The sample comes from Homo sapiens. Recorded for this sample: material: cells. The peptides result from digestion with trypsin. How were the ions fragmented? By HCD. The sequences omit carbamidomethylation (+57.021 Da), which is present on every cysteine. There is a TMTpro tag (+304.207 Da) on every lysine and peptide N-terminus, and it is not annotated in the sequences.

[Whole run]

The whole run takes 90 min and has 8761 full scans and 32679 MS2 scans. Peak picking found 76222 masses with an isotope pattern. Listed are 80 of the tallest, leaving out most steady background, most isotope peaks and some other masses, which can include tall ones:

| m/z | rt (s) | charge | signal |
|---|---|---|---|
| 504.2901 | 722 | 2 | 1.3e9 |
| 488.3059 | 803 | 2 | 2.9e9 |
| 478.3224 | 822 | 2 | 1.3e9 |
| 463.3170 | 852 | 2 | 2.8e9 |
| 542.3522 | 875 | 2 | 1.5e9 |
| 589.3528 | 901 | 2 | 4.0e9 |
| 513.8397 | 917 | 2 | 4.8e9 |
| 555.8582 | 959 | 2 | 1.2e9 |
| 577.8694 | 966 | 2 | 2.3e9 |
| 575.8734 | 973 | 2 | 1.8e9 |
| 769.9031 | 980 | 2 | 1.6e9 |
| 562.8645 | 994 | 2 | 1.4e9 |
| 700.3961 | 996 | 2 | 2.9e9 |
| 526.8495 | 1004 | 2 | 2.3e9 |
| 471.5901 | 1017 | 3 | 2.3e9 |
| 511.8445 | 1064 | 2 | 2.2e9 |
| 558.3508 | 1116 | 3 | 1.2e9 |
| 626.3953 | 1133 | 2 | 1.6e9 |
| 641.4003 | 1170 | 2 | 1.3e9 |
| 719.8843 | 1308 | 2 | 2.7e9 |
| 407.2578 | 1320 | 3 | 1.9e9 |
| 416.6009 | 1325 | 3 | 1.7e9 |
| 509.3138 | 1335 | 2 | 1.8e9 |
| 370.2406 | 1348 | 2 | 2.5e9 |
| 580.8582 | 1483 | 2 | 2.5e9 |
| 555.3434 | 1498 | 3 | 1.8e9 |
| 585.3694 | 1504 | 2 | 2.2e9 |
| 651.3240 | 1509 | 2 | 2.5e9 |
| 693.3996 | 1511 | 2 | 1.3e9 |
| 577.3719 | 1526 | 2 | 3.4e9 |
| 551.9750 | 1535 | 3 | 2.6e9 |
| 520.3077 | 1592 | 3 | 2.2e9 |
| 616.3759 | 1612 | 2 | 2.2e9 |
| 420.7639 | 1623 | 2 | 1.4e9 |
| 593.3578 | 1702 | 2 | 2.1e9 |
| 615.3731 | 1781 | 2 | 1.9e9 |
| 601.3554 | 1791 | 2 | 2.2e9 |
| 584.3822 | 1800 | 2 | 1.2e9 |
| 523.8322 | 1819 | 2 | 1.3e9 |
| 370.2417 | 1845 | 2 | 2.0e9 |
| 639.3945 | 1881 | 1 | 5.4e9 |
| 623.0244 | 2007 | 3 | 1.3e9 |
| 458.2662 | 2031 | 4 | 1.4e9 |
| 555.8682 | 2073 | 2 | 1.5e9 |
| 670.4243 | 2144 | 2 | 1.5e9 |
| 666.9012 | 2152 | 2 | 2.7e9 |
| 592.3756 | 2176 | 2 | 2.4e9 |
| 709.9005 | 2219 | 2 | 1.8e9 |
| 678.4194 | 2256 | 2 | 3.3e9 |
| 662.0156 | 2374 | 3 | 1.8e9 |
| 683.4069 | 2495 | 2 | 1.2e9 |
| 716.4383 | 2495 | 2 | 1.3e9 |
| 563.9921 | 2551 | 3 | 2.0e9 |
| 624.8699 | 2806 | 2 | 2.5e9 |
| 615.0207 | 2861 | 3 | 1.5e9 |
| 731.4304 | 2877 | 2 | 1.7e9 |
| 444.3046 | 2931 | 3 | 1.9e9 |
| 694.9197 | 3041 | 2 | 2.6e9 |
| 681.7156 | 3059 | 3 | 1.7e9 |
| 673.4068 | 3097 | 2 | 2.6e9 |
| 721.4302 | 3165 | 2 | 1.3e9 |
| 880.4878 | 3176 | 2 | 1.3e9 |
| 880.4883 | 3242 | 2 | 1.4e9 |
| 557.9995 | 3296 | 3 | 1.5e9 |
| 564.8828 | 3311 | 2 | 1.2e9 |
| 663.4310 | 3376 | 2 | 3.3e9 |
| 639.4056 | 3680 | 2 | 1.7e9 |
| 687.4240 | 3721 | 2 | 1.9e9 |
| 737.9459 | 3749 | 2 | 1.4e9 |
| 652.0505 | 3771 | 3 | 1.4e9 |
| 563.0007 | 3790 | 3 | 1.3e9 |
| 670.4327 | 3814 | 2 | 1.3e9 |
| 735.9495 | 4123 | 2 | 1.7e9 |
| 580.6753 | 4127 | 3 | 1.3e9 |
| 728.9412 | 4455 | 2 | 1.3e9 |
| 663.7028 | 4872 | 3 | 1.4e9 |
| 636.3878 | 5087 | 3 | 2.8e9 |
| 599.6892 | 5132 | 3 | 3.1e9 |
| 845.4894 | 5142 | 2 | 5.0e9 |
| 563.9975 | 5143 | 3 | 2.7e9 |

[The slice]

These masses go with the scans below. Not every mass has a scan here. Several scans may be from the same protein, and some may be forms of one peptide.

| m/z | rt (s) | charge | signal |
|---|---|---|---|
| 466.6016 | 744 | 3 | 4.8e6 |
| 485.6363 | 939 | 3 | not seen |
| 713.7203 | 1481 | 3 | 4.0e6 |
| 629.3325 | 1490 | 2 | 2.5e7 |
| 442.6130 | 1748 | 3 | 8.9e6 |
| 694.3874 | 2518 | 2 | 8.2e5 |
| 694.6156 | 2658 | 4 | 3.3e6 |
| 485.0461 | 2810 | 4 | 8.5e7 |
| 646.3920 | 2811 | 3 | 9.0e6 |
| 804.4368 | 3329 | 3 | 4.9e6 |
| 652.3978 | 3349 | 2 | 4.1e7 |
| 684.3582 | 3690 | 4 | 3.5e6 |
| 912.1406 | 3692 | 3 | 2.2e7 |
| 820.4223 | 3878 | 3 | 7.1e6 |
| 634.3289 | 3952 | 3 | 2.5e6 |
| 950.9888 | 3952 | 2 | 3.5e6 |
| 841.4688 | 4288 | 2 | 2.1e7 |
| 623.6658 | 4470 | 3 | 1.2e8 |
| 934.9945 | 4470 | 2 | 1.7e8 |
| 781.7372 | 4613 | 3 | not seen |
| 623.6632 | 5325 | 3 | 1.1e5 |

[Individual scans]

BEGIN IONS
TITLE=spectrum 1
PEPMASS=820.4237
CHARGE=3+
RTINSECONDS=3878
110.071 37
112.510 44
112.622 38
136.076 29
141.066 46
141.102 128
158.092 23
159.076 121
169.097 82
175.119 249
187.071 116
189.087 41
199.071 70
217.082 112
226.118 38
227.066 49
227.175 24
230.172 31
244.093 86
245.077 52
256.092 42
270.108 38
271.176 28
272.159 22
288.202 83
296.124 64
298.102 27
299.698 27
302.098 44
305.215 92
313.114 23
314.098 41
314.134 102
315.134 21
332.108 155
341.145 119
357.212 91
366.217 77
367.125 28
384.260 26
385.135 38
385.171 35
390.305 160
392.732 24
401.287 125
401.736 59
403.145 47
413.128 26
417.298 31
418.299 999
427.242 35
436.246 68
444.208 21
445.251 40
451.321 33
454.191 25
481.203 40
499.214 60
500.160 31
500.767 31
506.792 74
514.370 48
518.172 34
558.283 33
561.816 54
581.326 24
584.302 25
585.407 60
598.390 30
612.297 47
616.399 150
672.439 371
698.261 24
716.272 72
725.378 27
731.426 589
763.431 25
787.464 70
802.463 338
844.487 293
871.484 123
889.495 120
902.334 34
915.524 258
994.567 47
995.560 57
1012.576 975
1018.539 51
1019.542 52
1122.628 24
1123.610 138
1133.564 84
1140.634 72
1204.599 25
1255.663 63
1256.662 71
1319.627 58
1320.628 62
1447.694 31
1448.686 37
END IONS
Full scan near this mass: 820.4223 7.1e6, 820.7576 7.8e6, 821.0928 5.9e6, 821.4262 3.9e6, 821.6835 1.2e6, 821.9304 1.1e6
Peptide call: LPTDASEDADQPAGDSAILLR
Estimated confidence: secure, 99%
Protein: Coiled-coil domain-containing protein 22 (CCDC22, O60826)
Peaks accounted for: internal AS-H2O (141.066) | internal PA-CO (141.102) | y1-NH3 (158.092) | internal AS (159.076) | internal PA (169.097) | y1 (175.119) | internal DA (187.071) | internal TD-CO (189.087) | internal TD-H2O (199.071) | internal TD (217.082) | internal QP (226.118) | internal ED-H2O (227.066) | internal IL (227.175) | internal DQ (244.093) | internal ED (245.077) | y2-NH3 (271.176) | internal SAI (272.159) | y2 (288.202) | internal PTD-H2O (296.124) | internal DAD (302.098) | intact tag (305.215) | internal SED-H2O (314.098) | internal PTD (314.134) | internal SED (332.108) | internal DQP (341.145) | y3-NH3 (384.260) | internal PTDA (385.171) | a1 (390.305) | y3 (401.287) | internal DASE (403.145) | b1 (418.299) | internal PAGDSA (499.214) | y10^2 (506.792) | y4 (514.370) | y11-H2O^2 (561.816) | y5 (585.407) | b3-H2O (598.390) | b3 (616.399) | y6 (672.439) | b4 (731.426) | y7 (787.464) | b5 (802.463) | y8 (844.487) | b6-H2O (871.484) | b6 (889.495) | y9 (915.524) | y10-H2O (994.567) | y10-NH3 (995.560) | y10 (1012.576) | b7 (1018.539) | b7 13C (1019.542) | y11-H2O (1122.628) | y11-NH3 (1123.610) | b8 (1133.564) | y11 (1140.634) | b9 (1204.599) | y12 (1255.663) | y12 13C (1256.662) | b10 (1319.627) | b10 13C (1320.628) | b11 (1447.694) | b11 13C (1448.686)

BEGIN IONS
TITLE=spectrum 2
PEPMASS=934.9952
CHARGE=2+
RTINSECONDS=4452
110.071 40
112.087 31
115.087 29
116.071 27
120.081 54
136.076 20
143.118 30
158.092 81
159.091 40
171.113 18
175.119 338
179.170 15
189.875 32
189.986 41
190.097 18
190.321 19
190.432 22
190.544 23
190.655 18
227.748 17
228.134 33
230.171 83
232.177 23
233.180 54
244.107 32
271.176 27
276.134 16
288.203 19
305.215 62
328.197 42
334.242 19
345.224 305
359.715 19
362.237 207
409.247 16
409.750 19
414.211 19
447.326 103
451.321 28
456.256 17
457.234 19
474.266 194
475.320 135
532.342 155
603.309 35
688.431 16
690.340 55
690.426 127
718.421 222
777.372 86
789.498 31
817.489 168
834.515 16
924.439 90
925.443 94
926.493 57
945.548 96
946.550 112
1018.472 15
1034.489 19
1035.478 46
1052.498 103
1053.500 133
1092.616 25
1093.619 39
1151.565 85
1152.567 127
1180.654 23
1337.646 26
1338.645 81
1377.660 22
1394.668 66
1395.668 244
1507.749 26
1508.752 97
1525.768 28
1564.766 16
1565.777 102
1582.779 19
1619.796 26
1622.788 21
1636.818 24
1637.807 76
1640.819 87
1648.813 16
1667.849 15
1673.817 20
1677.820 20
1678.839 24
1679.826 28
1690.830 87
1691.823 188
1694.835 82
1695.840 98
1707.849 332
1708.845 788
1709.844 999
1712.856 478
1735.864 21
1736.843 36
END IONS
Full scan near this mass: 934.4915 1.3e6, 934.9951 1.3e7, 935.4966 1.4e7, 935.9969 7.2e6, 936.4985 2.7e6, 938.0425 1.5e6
Peptide call: GLGWVQFSSEEGLR
Estimated confidence: secure, 99%
Protein: SRA stem-loop-interacting RNA-binding protein, mitochondrial (SLIRP, Q9GZT3)
Peaks accounted for: Imm-R-NH3 (112.087) | Imm-F (120.081) | y1-NH3 (158.092) | Imm-W (159.091) | y1 (175.119) | y2-NH3 (271.176) | y2 (288.203) | intact tag (305.215) | y3-NH3 (328.197) | a1 (334.242) | y3 (345.224) | b1 (362.237) | internal WVQ (414.211) | a2 (447.326) | y4-H2O (456.256) | y4 (474.266) | b2 (475.320) | b3 (532.342) | y5 (603.309) | y6 (690.340) | a4 (690.426) | b4 (718.421) | y7 (777.372) | a5 (789.498) | b5 (817.489) | y8 (924.439) | y8 13C (925.443) | b6 (945.548) | b6 13C (946.550) | y9-H2O (1034.489) | y9-NH3 (1035.478) | y9 (1052.498) | y9 13C (1053.500) | b7 (1092.616) | y10 (1151.565) | y11 (1337.646) | y12 (1394.668) | y13 (1507.749) | b12-NH3 (1564.766)

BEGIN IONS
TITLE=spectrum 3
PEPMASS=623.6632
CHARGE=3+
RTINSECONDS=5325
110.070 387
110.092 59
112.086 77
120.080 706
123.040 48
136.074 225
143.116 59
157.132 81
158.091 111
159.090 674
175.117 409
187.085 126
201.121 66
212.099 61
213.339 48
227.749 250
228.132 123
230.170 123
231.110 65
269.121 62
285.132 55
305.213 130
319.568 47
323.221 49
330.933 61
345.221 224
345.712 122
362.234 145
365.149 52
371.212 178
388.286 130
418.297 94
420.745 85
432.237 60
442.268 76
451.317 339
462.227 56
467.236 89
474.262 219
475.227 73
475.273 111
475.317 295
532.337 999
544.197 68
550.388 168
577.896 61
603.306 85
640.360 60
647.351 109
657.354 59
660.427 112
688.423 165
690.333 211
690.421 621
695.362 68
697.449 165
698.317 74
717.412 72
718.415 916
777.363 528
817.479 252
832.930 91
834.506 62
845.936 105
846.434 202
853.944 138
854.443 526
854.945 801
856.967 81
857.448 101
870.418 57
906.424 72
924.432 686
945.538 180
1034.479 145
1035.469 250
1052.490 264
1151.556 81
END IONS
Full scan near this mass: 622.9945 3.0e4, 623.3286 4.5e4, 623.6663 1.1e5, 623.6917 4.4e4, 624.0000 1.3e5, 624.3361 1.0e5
Same neutral mass as scan 2, in a different charge state, but 15 min later. The peaks in common include that scan's y3, y4, y5, y6, y7, y8, y9 and y10.
Peptide call: GLGWVQFSSEEGLR
Estimated confidence: secure, 99%
Protein: SRA stem-loop-interacting RNA-binding protein, mitochondrial (SLIRP, Q9GZT3)
Peaks accounted for: Imm-R-NH3 (112.086) | Imm-F (120.080) | y1-NH3 (158.091) | Imm-W (159.090) | y1 (175.117) | internal VQ (228.132) | intact tag (305.213) | y3 (345.221) | b1 (362.234) | internal VQFS (462.227) | y4 (474.262) | b2 (475.317) | b3 (532.337) | y5 (603.306) | y6 (690.333) | a4 (690.421) | b4 (718.415) | y7 (777.363) | b5 (817.479) | y8-H2O (906.424) | y8 (924.432) | b6 (945.538) | y9-H2O (1034.479) | y9-NH3 (1035.469) | y9 (1052.490) | y10 (1151.556)

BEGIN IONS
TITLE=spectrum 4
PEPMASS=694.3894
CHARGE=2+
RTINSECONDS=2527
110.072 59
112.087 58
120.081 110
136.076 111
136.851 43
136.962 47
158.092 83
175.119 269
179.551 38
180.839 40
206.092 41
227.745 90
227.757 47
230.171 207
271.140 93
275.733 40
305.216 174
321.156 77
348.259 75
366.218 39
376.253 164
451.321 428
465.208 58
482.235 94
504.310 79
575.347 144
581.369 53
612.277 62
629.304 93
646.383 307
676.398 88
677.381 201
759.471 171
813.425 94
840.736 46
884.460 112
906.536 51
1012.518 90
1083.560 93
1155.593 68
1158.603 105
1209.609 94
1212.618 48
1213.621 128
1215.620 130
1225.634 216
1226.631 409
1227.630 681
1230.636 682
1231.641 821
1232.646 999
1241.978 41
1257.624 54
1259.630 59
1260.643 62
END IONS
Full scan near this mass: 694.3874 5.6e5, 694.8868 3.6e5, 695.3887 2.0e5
Peptide call: AQAALFGSYR
Estimated confidence: secure, 99%
Protein: DENN domain-containing protein 1B (DENND1B, Q6P3S1)
Peaks accounted for: Imm-R-NH3 (112.087) | Imm-F (120.081) | Imm-Y (136.076) | y1-NH3 (158.092) | y1 (175.119) | internal QAA (271.140) | intact tag (305.216) | y2-NH3 (321.156) | a1 (348.259) | b1 (376.253) | y4-NH3 (465.208) | y4 (482.235) | b2 (504.310) | b3 (575.347) | y5-NH3 (612.277) | y5 (629.304) | b4 (646.383) | b5 (759.471) | y7 (813.425) | y8 (884.460) | b6 (906.536) | y9 (1012.518)

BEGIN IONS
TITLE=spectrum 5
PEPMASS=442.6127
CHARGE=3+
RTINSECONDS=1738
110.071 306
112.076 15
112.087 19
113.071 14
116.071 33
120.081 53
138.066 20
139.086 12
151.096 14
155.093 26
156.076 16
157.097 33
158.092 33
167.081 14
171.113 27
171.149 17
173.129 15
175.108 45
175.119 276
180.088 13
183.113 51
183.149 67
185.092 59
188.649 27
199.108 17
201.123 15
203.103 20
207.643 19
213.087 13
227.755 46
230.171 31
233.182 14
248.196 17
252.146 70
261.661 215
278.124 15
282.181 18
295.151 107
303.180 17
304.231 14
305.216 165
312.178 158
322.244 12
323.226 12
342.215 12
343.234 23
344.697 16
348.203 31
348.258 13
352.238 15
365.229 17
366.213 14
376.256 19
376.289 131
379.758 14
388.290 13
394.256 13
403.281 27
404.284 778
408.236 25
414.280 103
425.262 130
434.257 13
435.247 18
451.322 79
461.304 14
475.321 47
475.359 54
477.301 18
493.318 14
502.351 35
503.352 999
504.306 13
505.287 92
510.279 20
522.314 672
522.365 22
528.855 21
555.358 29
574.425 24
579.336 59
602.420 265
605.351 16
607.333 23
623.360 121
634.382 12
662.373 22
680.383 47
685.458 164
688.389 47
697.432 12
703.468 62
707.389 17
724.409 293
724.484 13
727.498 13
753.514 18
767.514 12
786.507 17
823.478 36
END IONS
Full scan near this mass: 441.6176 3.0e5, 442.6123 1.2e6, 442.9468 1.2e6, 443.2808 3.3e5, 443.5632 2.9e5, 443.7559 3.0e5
Peptide call: VVVTTPLHR
Estimated confidence: secure, 99%
Protein: Myb-related protein B (MYBL2, P10244)
Peaks accounted for: Imm-H (110.071) | Imm-R-NH3 (112.087) | y1-NH3 (158.092) | internal TP-CO (171.113) | internal VT-CO (173.129) | internal TT-CO (175.108) | y1 (175.119) | internal VT-H2O (183.113) | internal TT-H2O (185.092) | internal TP (199.108) | internal VT (201.123) | internal TT (203.103) | y4^2 (261.661) | y2-NH3 (295.151) | y5-H2O^2 (303.180) | intact tag (305.216) | y2 (312.178) | internal PLH (348.203) | a1 (376.289) | b1 (404.284) | y3-NH3 (408.236) | y3 (425.262) | a2 (475.359) | b2 (503.352) | y4-H2O (504.306) | y4-NH3 (505.287) | y4 (522.314) | a3 (574.425) | b3 (602.420) | y5-H2O (605.351) | y5 (623.360) | b4-H2O (685.458) | b4 (703.468) | y6-NH3 (707.389) | y6 (724.409) | b5-H2O (786.507) | y7 (823.478)

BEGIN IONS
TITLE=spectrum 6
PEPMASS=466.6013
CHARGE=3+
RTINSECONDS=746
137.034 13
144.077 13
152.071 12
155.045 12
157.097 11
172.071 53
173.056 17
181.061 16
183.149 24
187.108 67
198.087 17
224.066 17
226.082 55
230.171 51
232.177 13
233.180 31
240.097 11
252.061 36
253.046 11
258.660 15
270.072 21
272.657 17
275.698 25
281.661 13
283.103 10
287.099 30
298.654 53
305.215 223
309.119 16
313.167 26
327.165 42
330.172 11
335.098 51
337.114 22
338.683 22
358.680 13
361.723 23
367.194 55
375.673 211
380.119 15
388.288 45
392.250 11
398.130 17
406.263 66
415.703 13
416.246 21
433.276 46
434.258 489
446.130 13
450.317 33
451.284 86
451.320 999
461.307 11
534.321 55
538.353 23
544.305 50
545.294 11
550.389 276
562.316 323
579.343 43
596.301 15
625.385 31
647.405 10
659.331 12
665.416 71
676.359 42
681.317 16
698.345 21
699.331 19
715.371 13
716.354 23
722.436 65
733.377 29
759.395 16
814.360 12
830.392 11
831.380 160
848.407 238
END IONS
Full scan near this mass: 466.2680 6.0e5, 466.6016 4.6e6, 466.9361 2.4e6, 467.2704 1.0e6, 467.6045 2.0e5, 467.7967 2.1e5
Peptide call: EQNGDVK
Estimated confidence: secure, 99%
Protein: 26S proteasome non-ATPase regulatory subunit 12 (PSMD12, O00232)
Peaks accounted for: internal NG-CO (144.077) | internal NG (172.071) | internal GD (173.056) | y2^2 (275.698) | internal NGD (287.099) | intact tag (305.215) | y4^2 (361.723) | a1 (406.263) | b1 (434.258) | y1 (451.320) | a2 (534.321) | b2-H2O (544.305) | b2-NH3 (545.294) | y2 (550.389) | b2 (562.316) | y3-H2O (647.405) | b3-NH3 (659.331) | y3 (665.416) | b3 (676.359) | b4-H2O (715.371) | b4-NH3 (716.354) | y4 (722.436) | b4 (733.377) | b5-H2O (830.392) | b5-NH3 (831.380) | b5 (848.407)

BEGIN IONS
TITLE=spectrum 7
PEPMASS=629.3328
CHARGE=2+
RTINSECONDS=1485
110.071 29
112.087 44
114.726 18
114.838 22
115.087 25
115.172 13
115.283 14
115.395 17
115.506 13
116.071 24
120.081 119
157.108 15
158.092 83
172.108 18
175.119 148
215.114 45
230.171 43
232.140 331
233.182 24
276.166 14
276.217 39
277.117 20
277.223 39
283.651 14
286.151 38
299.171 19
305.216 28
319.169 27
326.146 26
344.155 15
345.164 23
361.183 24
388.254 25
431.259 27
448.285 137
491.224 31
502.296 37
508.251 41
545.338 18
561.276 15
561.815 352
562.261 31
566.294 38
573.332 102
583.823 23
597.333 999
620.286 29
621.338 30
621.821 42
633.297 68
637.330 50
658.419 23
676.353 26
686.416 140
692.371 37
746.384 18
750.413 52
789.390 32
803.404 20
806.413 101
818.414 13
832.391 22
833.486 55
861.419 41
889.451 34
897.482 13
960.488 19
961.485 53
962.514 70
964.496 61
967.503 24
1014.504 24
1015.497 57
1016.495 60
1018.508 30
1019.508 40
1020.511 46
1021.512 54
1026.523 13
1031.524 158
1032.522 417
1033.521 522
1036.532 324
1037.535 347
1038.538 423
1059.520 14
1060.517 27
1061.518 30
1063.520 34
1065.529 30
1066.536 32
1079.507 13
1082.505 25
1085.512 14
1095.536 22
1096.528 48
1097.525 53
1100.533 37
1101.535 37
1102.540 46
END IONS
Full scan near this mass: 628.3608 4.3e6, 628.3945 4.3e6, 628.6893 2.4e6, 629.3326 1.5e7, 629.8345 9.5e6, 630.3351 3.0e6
Peptide call: M[Oxidation]NALFEGR
Estimated confidence: secure, 99%
Protein: Pinin (PNN, Q9H307)
Peaks accounted for: Imm-R-NH3 (112.087) | Imm-F (120.081) | y1-H2O (157.108) | y1-NH3 (158.092) | y1 (175.119) | y2-NH3 (215.114) | y2 (232.140) | intact tag (305.216) | y3-NH3 (344.155) | y3 (361.183) | y4-NH3 (491.224) | b2-CH4SO (502.296) | y4 (508.251) | b2 (566.294) | b3-CH4SO (573.332) | p-CH4SO^2 (597.333) | y5 (621.338) | b3 (637.330) | b4-CH4SO (686.416) | y6 (692.371) | b4 (750.413) | y7-NH3 (789.390) | y7 (806.413) | b5-CH4SO (833.486) | b5 (897.482) | b6 (1026.523) | b7-H2O (1065.529) | b7-H2O 13C (1066.536)

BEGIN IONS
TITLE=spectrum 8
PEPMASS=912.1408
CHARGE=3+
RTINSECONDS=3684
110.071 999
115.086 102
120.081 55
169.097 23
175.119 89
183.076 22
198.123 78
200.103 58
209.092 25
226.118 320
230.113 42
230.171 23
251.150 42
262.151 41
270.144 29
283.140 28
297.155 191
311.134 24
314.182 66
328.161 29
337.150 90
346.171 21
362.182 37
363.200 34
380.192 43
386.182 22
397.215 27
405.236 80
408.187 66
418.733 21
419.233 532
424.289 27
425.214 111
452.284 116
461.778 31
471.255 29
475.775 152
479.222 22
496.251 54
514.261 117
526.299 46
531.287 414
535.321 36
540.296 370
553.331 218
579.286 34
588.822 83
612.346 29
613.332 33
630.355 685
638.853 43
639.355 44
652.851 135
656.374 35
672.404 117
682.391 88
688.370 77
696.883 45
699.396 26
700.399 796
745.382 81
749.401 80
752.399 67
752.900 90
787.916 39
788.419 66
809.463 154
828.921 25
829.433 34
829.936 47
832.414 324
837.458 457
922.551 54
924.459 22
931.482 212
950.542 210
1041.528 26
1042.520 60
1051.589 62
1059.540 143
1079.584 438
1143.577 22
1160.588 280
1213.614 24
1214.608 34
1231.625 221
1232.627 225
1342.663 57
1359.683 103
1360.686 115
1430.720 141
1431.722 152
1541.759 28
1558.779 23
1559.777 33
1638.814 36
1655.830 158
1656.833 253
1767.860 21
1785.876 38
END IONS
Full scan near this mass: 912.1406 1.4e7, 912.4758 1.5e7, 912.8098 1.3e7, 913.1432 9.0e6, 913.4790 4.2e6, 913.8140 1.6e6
Peptide call: FTFHLEPQAQATQVSDVPATSR
Estimated confidence: secure, 99%
Protein: Coiled-coil domain-containing protein 22 (CCDC22, O60826)
Peaks accounted for: Imm-H (110.071) | Imm-F (120.081) | internal PA (169.097) | y1 (175.119) | internal PQ-CO (198.123) | internal QA (200.103) | internal PQ (226.118) | internal TQ (230.113) | internal HL (251.150) | y2 (262.151) | internal PAT (270.144) | internal PQA (297.155) | internal QAQ (328.161) | y3-NH3 (346.171) | internal HLE-H2O (362.182) | y3 (363.200) | internal HLE (380.192) | internal TFH (386.182) | b4^2 (419.233) | a1 (424.289) | internal PQAQ (425.214) | b1 (452.284) | b5^2 (475.775) | internal PQAQA (496.251) | y5-NH3 (514.261) | y5 (531.287) | b2-H2O (535.321) | b6^2 (540.296) | b2 (553.331) | b7^2 (588.822) | y6-H2O (612.346) | y6-NH3 (613.332) | y6 (630.355) | b8^2 (652.851) | a3 (672.404) | b3-H2O (682.391) | b9^2 (688.370) | b3 (700.399) | y7 (745.382) | b10^2 (752.399) | b10^2 13C (752.900) | b11^2 (787.916) | b11^2 13C (788.419) | a4 (809.463) | b12-H2O^2 (829.433) | b12-H2O^2 13C (829.936) | y8 (832.414) | b4 (837.458) | a5 (922.551) | y9 (931.482) | b5 (950.542) | y10-H2O (1041.528) | y10-NH3 (1042.520) | a6 (1051.589) | y10 (1059.540) | b6 (1079.584) | y11 (1160.588) | y12-H2O (1213.614) | y12-NH3 (1214.608) | y12 (1231.625) | y12 13C (1232.627) | y13-NH3 (1342.663) | y13 (1359.683) | y13 13C (1360.686) | y14 (1430.720) | y14 13C (1431.722) | y15-NH3 (1541.759) | y15 (1558.779) | y15 13C (1559.777) | y16-NH3 (1638.814) | y16 (1655.830) | y16 13C (1656.833) | y17-NH3 (1767.860)

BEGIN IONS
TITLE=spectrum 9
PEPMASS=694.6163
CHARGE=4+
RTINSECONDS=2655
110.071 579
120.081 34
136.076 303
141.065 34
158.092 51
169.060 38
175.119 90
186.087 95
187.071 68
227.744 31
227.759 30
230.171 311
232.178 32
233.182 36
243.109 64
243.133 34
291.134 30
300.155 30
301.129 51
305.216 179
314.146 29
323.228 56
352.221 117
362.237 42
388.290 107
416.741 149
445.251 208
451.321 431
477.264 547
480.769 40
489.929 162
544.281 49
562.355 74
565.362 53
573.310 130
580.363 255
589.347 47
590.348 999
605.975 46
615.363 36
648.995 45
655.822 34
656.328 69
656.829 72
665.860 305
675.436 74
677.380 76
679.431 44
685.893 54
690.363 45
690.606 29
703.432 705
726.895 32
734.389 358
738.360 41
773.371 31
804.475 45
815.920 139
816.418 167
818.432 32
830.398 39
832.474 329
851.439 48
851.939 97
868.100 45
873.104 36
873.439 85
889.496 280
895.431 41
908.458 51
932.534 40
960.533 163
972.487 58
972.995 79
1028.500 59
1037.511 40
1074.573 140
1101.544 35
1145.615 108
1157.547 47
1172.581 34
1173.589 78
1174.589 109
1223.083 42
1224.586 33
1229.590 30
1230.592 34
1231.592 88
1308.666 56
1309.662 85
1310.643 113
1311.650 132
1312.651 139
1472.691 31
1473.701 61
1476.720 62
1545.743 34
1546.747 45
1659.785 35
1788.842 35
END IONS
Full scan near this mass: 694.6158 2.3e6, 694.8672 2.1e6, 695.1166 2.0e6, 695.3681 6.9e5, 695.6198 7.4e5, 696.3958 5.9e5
Peptide call: no confident match

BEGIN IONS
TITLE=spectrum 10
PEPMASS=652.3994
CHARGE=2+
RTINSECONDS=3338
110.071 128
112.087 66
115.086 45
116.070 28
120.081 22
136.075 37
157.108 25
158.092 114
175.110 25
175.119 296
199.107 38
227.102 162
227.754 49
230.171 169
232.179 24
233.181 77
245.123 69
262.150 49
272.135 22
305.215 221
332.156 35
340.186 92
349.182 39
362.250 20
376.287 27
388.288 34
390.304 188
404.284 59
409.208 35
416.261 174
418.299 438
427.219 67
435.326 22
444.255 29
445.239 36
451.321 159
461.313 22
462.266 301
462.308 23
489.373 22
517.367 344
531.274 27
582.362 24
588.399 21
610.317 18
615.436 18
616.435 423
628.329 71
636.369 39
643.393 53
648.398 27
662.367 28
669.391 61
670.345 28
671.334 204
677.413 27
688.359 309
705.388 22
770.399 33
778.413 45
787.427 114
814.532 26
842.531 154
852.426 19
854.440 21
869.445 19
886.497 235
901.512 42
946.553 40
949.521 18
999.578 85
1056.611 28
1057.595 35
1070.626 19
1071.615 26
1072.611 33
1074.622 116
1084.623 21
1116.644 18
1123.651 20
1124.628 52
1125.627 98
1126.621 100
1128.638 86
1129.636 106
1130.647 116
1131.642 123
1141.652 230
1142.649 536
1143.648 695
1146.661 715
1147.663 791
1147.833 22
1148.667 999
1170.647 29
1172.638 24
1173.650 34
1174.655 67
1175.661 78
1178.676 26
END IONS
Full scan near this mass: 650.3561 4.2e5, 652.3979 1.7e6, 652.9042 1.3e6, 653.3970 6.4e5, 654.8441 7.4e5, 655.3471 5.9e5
Peptide call: LVVPELSSR
Estimated confidence: secure, 99%
Protein: Coiled-coil domain-containing protein 22 (CCDC22, O60826)
Peaks accounted for: Imm-R-NH3 (112.087) | y1-H2O (157.108) | y1-NH3 (158.092) | y1 (175.119) | y2-NH3 (245.123) | y2 (262.150) | intact tag (305.215) | y3-NH3 (332.156) | internal PEL (340.186) | y3 (349.182) | a1 (390.304) | b1 (418.299) | internal PELS (427.219) | y4-H2O (444.255) | y4-NH3 (445.239) | y4 (462.266) | a2 (489.373) | b2 (517.367) | b3 (616.435) | p-H2O^2 (643.393) | y6-H2O (670.345) | y6-NH3 (671.334) | y6 (688.359) | y7-NH3 (770.399) | y7 (787.427) | a5 (814.532) | b5 (842.531) | y8 (886.497)

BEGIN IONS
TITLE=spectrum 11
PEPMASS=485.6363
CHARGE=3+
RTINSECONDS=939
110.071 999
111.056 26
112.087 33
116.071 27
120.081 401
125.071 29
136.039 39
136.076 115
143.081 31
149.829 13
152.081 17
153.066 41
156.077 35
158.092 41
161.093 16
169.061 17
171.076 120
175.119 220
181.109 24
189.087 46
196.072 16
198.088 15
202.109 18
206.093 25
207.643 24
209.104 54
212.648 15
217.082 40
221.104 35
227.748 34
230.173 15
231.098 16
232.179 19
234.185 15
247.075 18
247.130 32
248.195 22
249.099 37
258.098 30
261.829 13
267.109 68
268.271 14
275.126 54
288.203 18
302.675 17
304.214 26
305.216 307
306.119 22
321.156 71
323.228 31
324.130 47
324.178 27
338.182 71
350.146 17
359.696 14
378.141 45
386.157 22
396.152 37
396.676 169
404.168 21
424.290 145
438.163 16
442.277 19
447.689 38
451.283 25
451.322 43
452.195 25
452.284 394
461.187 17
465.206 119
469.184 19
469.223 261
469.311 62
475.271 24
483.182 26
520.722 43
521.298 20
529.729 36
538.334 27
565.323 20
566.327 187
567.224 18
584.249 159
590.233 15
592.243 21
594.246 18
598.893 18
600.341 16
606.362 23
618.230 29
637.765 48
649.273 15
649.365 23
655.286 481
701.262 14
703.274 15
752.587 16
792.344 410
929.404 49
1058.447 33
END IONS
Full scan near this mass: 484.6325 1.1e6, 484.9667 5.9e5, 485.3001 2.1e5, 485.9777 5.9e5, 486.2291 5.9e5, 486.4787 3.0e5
Peptide call: unassigned
Part of the spectrum fits: FNTSEEHHADMYR, charge 4, m/z 485.98; its peaks: y1 (175.119) | y2 (338.182) | y3 (469.223) | b2 (566.327) | y4 (584.249) | y5 (655.286) | y6 (792.344) | y7 (929.404) | y8 (1058.447)

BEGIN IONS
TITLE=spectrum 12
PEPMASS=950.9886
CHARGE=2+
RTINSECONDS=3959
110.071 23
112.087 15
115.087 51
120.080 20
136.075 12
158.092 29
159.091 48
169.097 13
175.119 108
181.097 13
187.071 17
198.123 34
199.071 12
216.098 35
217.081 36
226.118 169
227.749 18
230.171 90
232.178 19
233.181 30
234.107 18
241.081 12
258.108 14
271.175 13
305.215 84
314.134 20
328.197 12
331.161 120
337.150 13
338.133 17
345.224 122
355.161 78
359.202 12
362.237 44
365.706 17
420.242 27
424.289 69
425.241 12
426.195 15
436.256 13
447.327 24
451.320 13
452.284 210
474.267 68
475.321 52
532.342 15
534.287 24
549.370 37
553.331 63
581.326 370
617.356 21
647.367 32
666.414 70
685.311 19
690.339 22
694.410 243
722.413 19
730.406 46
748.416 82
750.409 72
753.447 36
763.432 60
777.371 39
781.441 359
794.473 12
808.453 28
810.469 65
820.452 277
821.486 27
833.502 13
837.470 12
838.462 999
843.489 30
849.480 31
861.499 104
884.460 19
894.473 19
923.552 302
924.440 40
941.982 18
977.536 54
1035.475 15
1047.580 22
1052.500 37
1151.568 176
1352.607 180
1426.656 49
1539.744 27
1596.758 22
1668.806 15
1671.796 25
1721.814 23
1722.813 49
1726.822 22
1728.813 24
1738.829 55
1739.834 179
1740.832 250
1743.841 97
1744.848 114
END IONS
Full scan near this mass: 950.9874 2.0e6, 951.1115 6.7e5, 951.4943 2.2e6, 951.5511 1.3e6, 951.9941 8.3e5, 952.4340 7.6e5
Relative to scan 2, the neutral mass is about 31.99 Da heavier. Shared peaks include that scan's y1, y3, y4, y6, y7, y8, y9 and y10. Moved by the same mass: that scan's b4 to 750.409, b5 to 849.480, b6 to 977.536, y12 to 1426.656, y13 to 1539.744.
Peptide call: GLGW[Dioxidation]VQFSSEEGLR
Estimated confidence: probable, 90%
Protein: SRA stem-loop-interacting RNA-binding protein, mitochondrial (SLIRP, Q9GZT3)
Peaks accounted for: Imm-R-NH3 (112.087) | Imm-F (120.080) | y1-NH3 (158.092) | Imm-W (159.091) | y1 (175.119) | y2-NH3 (271.175) | intact tag (305.215) | y3-NH3 (328.197) | y3 (345.224) | b1 (362.237) | a2 (447.327) | y4 (474.267) | b2 (475.321) | b3 (532.342) | y6 (690.339) | a4 (722.413) | b4 (750.409) | y7 (777.371) | a5 (821.486) | b5 (849.480) | y8 (924.440) | p-H2O^2 (941.982) | b6 (977.536) | y9-NH3 (1035.475) | y9 (1052.500) | y10 (1151.568) | y11-NH3 (1352.607) | y12 (1426.656) | y13 (1539.744) | b12-NH3 (1596.758)

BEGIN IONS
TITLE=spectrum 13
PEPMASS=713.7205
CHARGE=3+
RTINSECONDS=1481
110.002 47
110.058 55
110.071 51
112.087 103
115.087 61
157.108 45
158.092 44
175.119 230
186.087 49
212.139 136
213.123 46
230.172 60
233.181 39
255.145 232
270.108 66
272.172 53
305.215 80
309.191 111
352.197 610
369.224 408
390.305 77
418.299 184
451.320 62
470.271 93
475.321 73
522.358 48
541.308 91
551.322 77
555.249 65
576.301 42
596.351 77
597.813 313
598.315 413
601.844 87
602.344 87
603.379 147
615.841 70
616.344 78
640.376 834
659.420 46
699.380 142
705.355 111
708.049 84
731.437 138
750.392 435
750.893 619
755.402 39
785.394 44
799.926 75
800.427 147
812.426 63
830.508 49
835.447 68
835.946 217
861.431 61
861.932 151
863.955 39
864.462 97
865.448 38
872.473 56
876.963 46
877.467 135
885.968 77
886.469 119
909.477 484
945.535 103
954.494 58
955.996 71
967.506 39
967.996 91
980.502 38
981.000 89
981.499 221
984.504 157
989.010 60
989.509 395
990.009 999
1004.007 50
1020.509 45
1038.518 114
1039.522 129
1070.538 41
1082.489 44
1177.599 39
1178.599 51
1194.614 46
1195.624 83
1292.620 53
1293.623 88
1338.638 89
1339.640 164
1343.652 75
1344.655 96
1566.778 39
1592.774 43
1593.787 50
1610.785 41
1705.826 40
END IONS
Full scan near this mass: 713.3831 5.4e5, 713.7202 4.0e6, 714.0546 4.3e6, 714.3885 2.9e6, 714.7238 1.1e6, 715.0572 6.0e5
Peptide call: IGQQVDREPGDVATPPR
Estimated confidence: secure, 99%
Protein: Origin recognition complex subunit 6 (ORC6, Q9Y5N6)
Peaks accounted for: Imm-R-NH3 (112.087) | y1-H2O (157.108) | y1-NH3 (158.092) | y1 (175.119) | internal GQ (186.087) | y2-NH3 (255.145) | internal PGD (270.108) | y2 (272.172) | intact tag (305.215) | y3-NH3 (352.197) | y3 (369.224) | a1 (390.305) | b1 (418.299) | y4 (470.271) | b2 (475.321) | y5 (541.308) | b7^2 (551.322) | y11^2 (597.813) | y11^2 13C (598.315) | b3 (603.379) | b8^2 (615.841) | b8^2 13C (616.344) | y6 (640.376) | p-NH3^3 (708.049) | b4 (731.437) | b11^2 (750.392) | b11^2 13C (750.893) | y7 (755.402) | b12^2 (799.926) | y8 (812.426) | b5 (830.508) | b13^2 (835.447) | y16^2 (861.431) | b14-H2O^2 (876.963) | b14^2 (885.968) | b14^2 13C (886.469) | y9 (909.477) | b6 (945.535) | y10-H2O (1020.509) | y10 (1038.518) | y10 13C (1039.522) | y11-NH3 (1177.599) | y11-NH3 13C (1178.599) | y11 (1194.614) | y12-NH3 (1292.620)

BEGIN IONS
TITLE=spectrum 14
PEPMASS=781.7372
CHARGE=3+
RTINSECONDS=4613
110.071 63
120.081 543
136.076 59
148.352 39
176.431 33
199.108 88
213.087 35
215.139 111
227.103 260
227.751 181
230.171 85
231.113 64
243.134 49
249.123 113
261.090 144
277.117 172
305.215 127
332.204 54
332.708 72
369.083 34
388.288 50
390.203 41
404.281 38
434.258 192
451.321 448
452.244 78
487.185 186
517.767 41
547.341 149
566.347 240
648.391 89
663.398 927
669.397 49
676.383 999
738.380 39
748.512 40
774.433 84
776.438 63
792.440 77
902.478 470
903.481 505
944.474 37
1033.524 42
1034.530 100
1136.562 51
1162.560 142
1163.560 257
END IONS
Peptide call: ELEPEMEFEIEPDK
Estimated confidence: secure, 99%
Protein: Pinin (PNN, Q9H307)
Peaks accounted for: Imm-F (120.081) | internal EP-CO (199.108) | internal PD (213.087) | internal LE-CO (215.139) | internal EP (227.103) | internal LE (243.134) | internal EF-CO (249.123) | internal EM (261.090) | internal EF (277.117) | intact tag (305.215) | y3^2 (332.204) | internal FEI (390.203) | b1 (434.258) | y1 (451.321) | internal EPEM (487.185) | b2 (547.341) | y2 (566.347) | a3 (648.391) | y3 (663.398) | b3 (676.383) | y4-H2O (774.433) | y4 (792.440) | b5 (902.478) | b5 13C (903.481) | b6 (1033.524) | b7 (1162.560)

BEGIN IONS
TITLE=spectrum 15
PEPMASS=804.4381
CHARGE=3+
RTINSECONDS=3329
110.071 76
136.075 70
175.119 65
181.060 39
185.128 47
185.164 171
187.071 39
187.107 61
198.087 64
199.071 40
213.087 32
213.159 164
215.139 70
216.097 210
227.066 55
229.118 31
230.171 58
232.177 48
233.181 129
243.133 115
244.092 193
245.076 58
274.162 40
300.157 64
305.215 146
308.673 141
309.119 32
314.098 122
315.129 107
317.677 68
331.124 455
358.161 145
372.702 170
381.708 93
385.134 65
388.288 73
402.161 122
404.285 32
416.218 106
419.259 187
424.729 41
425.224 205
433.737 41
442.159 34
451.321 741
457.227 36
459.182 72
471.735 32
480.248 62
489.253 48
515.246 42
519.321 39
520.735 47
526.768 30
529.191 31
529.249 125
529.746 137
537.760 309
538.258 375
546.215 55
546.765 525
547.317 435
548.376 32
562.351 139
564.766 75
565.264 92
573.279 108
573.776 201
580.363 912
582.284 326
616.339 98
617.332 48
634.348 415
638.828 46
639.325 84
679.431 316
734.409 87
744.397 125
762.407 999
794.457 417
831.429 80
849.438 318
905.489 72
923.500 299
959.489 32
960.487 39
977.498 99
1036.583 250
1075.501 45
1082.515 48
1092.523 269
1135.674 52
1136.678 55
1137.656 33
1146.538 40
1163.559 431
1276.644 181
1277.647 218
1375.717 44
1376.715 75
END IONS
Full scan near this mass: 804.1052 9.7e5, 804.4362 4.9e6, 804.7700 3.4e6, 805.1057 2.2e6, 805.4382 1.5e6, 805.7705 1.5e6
Peptide call: NQSQSQDALVLEDVEK
Estimated confidence: secure, 99%
Protein: ATP-binding cassette sub-family C member 2 (ABCC2, Q92887)
Peaks accounted for: internal AL (185.128) | internal LV-CO (185.164) | internal DA (187.071) | internal QS-H2O (198.087) | internal LV (213.159) | internal LE-CO (215.139) | internal QS (216.097) | internal ED-H2O (227.066) | internal VE (229.118) | internal LE (243.133) | internal QD (244.092) | internal ED (245.076) | internal DAL (300.157) | intact tag (305.215) | internal QDA (315.129) | internal SQD (331.124) | internal LED (358.161) | internal SQDA (402.161) | b1 (419.259) | y1 (451.321) | internal VLED (457.227) | internal QSQD (459.182) | a2 (519.321) | b2 (547.317) | y2-H2O (562.351) | y2 (580.363) | b3-H2O (616.339) | b3 (634.348) | y3 (679.431) | a4 (734.409) | b4-H2O (744.397) | b4 (762.407) | y4 (794.457) | b5-H2O (831.429) | b5 (849.438) | y5-H2O (905.489) | y5 (923.500) | b6-H2O (959.489) | b6-H2O 13C (960.487) | b6 (977.498) | y6 (1036.583) | b7-NH3 (1075.501) | b7 (1092.523) | b8-NH3 (1146.538) | b8 (1163.559) | b9 (1276.644) | b9 13C (1277.647) | b10 (1375.717)

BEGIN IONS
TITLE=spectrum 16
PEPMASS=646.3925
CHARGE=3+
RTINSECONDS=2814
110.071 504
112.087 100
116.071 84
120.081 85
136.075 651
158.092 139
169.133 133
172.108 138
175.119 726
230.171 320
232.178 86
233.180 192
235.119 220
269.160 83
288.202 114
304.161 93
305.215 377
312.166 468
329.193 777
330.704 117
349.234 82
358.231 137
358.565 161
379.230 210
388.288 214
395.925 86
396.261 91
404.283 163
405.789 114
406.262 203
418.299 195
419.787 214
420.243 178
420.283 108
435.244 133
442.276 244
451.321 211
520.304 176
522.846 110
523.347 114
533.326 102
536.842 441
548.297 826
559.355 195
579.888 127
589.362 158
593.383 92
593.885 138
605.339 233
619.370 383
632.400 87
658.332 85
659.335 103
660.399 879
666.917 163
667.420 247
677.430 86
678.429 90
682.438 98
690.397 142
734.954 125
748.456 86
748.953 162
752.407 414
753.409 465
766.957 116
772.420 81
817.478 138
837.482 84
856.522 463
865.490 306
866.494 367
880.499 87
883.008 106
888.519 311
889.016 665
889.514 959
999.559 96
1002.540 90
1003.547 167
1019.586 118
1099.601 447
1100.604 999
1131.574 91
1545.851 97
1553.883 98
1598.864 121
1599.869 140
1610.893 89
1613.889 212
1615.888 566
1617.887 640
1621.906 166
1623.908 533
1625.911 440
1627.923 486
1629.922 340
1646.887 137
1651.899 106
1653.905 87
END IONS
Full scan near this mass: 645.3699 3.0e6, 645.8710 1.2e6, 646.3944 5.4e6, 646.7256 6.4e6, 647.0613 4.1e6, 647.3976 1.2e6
Peptide call: TKPHLFYIPGR
Estimated confidence: secure, 99%
Protein: Pinin (PNN, Q9H307)
Peaks accounted for: Imm-H (110.071) | Imm-R-NH3 (112.087) | Imm-F (120.081) | Imm-Y (136.075) | y1-NH3 (158.092) | y1 (175.119) | intact tag (305.215) | y3-NH3 (312.166) | y3 (329.193) | b1 (406.262) | b2^2 (419.787) | y4 (442.276) | b4^2 (536.842) | b5^2 (593.383) | y5 (605.339) | internal PHLFY (658.332) | b6^2 (666.917) | internal KPH (667.420) | y6 (752.407) | y7 (865.490) | y9 (1099.601)

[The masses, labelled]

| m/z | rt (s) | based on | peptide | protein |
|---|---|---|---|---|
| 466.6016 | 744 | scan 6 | EQNGDVK | PSMD12 |
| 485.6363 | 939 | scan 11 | no label | - |
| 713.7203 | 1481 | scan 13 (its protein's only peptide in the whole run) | IGQQVDREPGDVATPPR | ORC6 (rests on one peptide) |
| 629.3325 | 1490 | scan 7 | M[Oxidation]NALFEGR | PNN |
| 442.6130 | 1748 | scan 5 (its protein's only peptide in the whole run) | VVVTTPLHR | MYBL2 (rests on one peptide) |
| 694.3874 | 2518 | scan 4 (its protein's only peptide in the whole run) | AQAALFGSYR | DENND1B (rests on one peptide) |
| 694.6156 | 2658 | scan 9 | no label | - |
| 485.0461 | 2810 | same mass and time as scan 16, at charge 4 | TKPHLFYIPGR | PNN |
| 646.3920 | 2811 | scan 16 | TKPHLFYIPGR | PNN |
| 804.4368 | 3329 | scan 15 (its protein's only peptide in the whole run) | NQSQSQDALVLEDVEK | ABCC2 (rests on one peptide) |
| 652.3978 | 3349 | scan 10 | LVVPELSSR | CCDC22 |
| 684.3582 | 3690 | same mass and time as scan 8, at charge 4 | FTFHLEPQAQATQVSDVPATSR | CCDC22 |
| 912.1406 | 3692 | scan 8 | FTFHLEPQAQATQVSDVPATSR | CCDC22 |
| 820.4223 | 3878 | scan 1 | LPTDASEDADQPAGDSAILLR | CCDC22 |
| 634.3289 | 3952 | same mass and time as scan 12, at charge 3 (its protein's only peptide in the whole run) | GLGW[Dioxidation]VQFSSEEGLR | SLIRP (rests on one peptide) |
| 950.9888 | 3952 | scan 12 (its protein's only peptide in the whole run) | GLGW[Dioxidation]VQFSSEEGLR | SLIRP (rests on one peptide) |
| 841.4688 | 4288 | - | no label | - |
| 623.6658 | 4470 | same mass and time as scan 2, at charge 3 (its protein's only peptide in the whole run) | GLGWVQFSSEEGLR | SLIRP (rests on one peptide) |
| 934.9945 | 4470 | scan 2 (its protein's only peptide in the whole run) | GLGWVQFSSEEGLR | SLIRP (rests on one peptide) |
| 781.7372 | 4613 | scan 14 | ELEPEMEFEIEPDK | PNN |
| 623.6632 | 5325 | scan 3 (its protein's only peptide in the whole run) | GLGWVQFSSEEGLR | SLIRP (rests on one peptide) |

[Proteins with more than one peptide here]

- Scans 1, 8 and 10: 3 peptides of Coiled-coil domain-containing protein 22 (CCDC22, O60826). These scans cover residues 108-128, 169-177 and 299-320 of its 627 residues.
- Scans 7, 14 and 16: 3 peptides of Pinin (PNN, Q9H307). These scans cover residues 237-247, 263-270 and 424-437 of its 717 residues.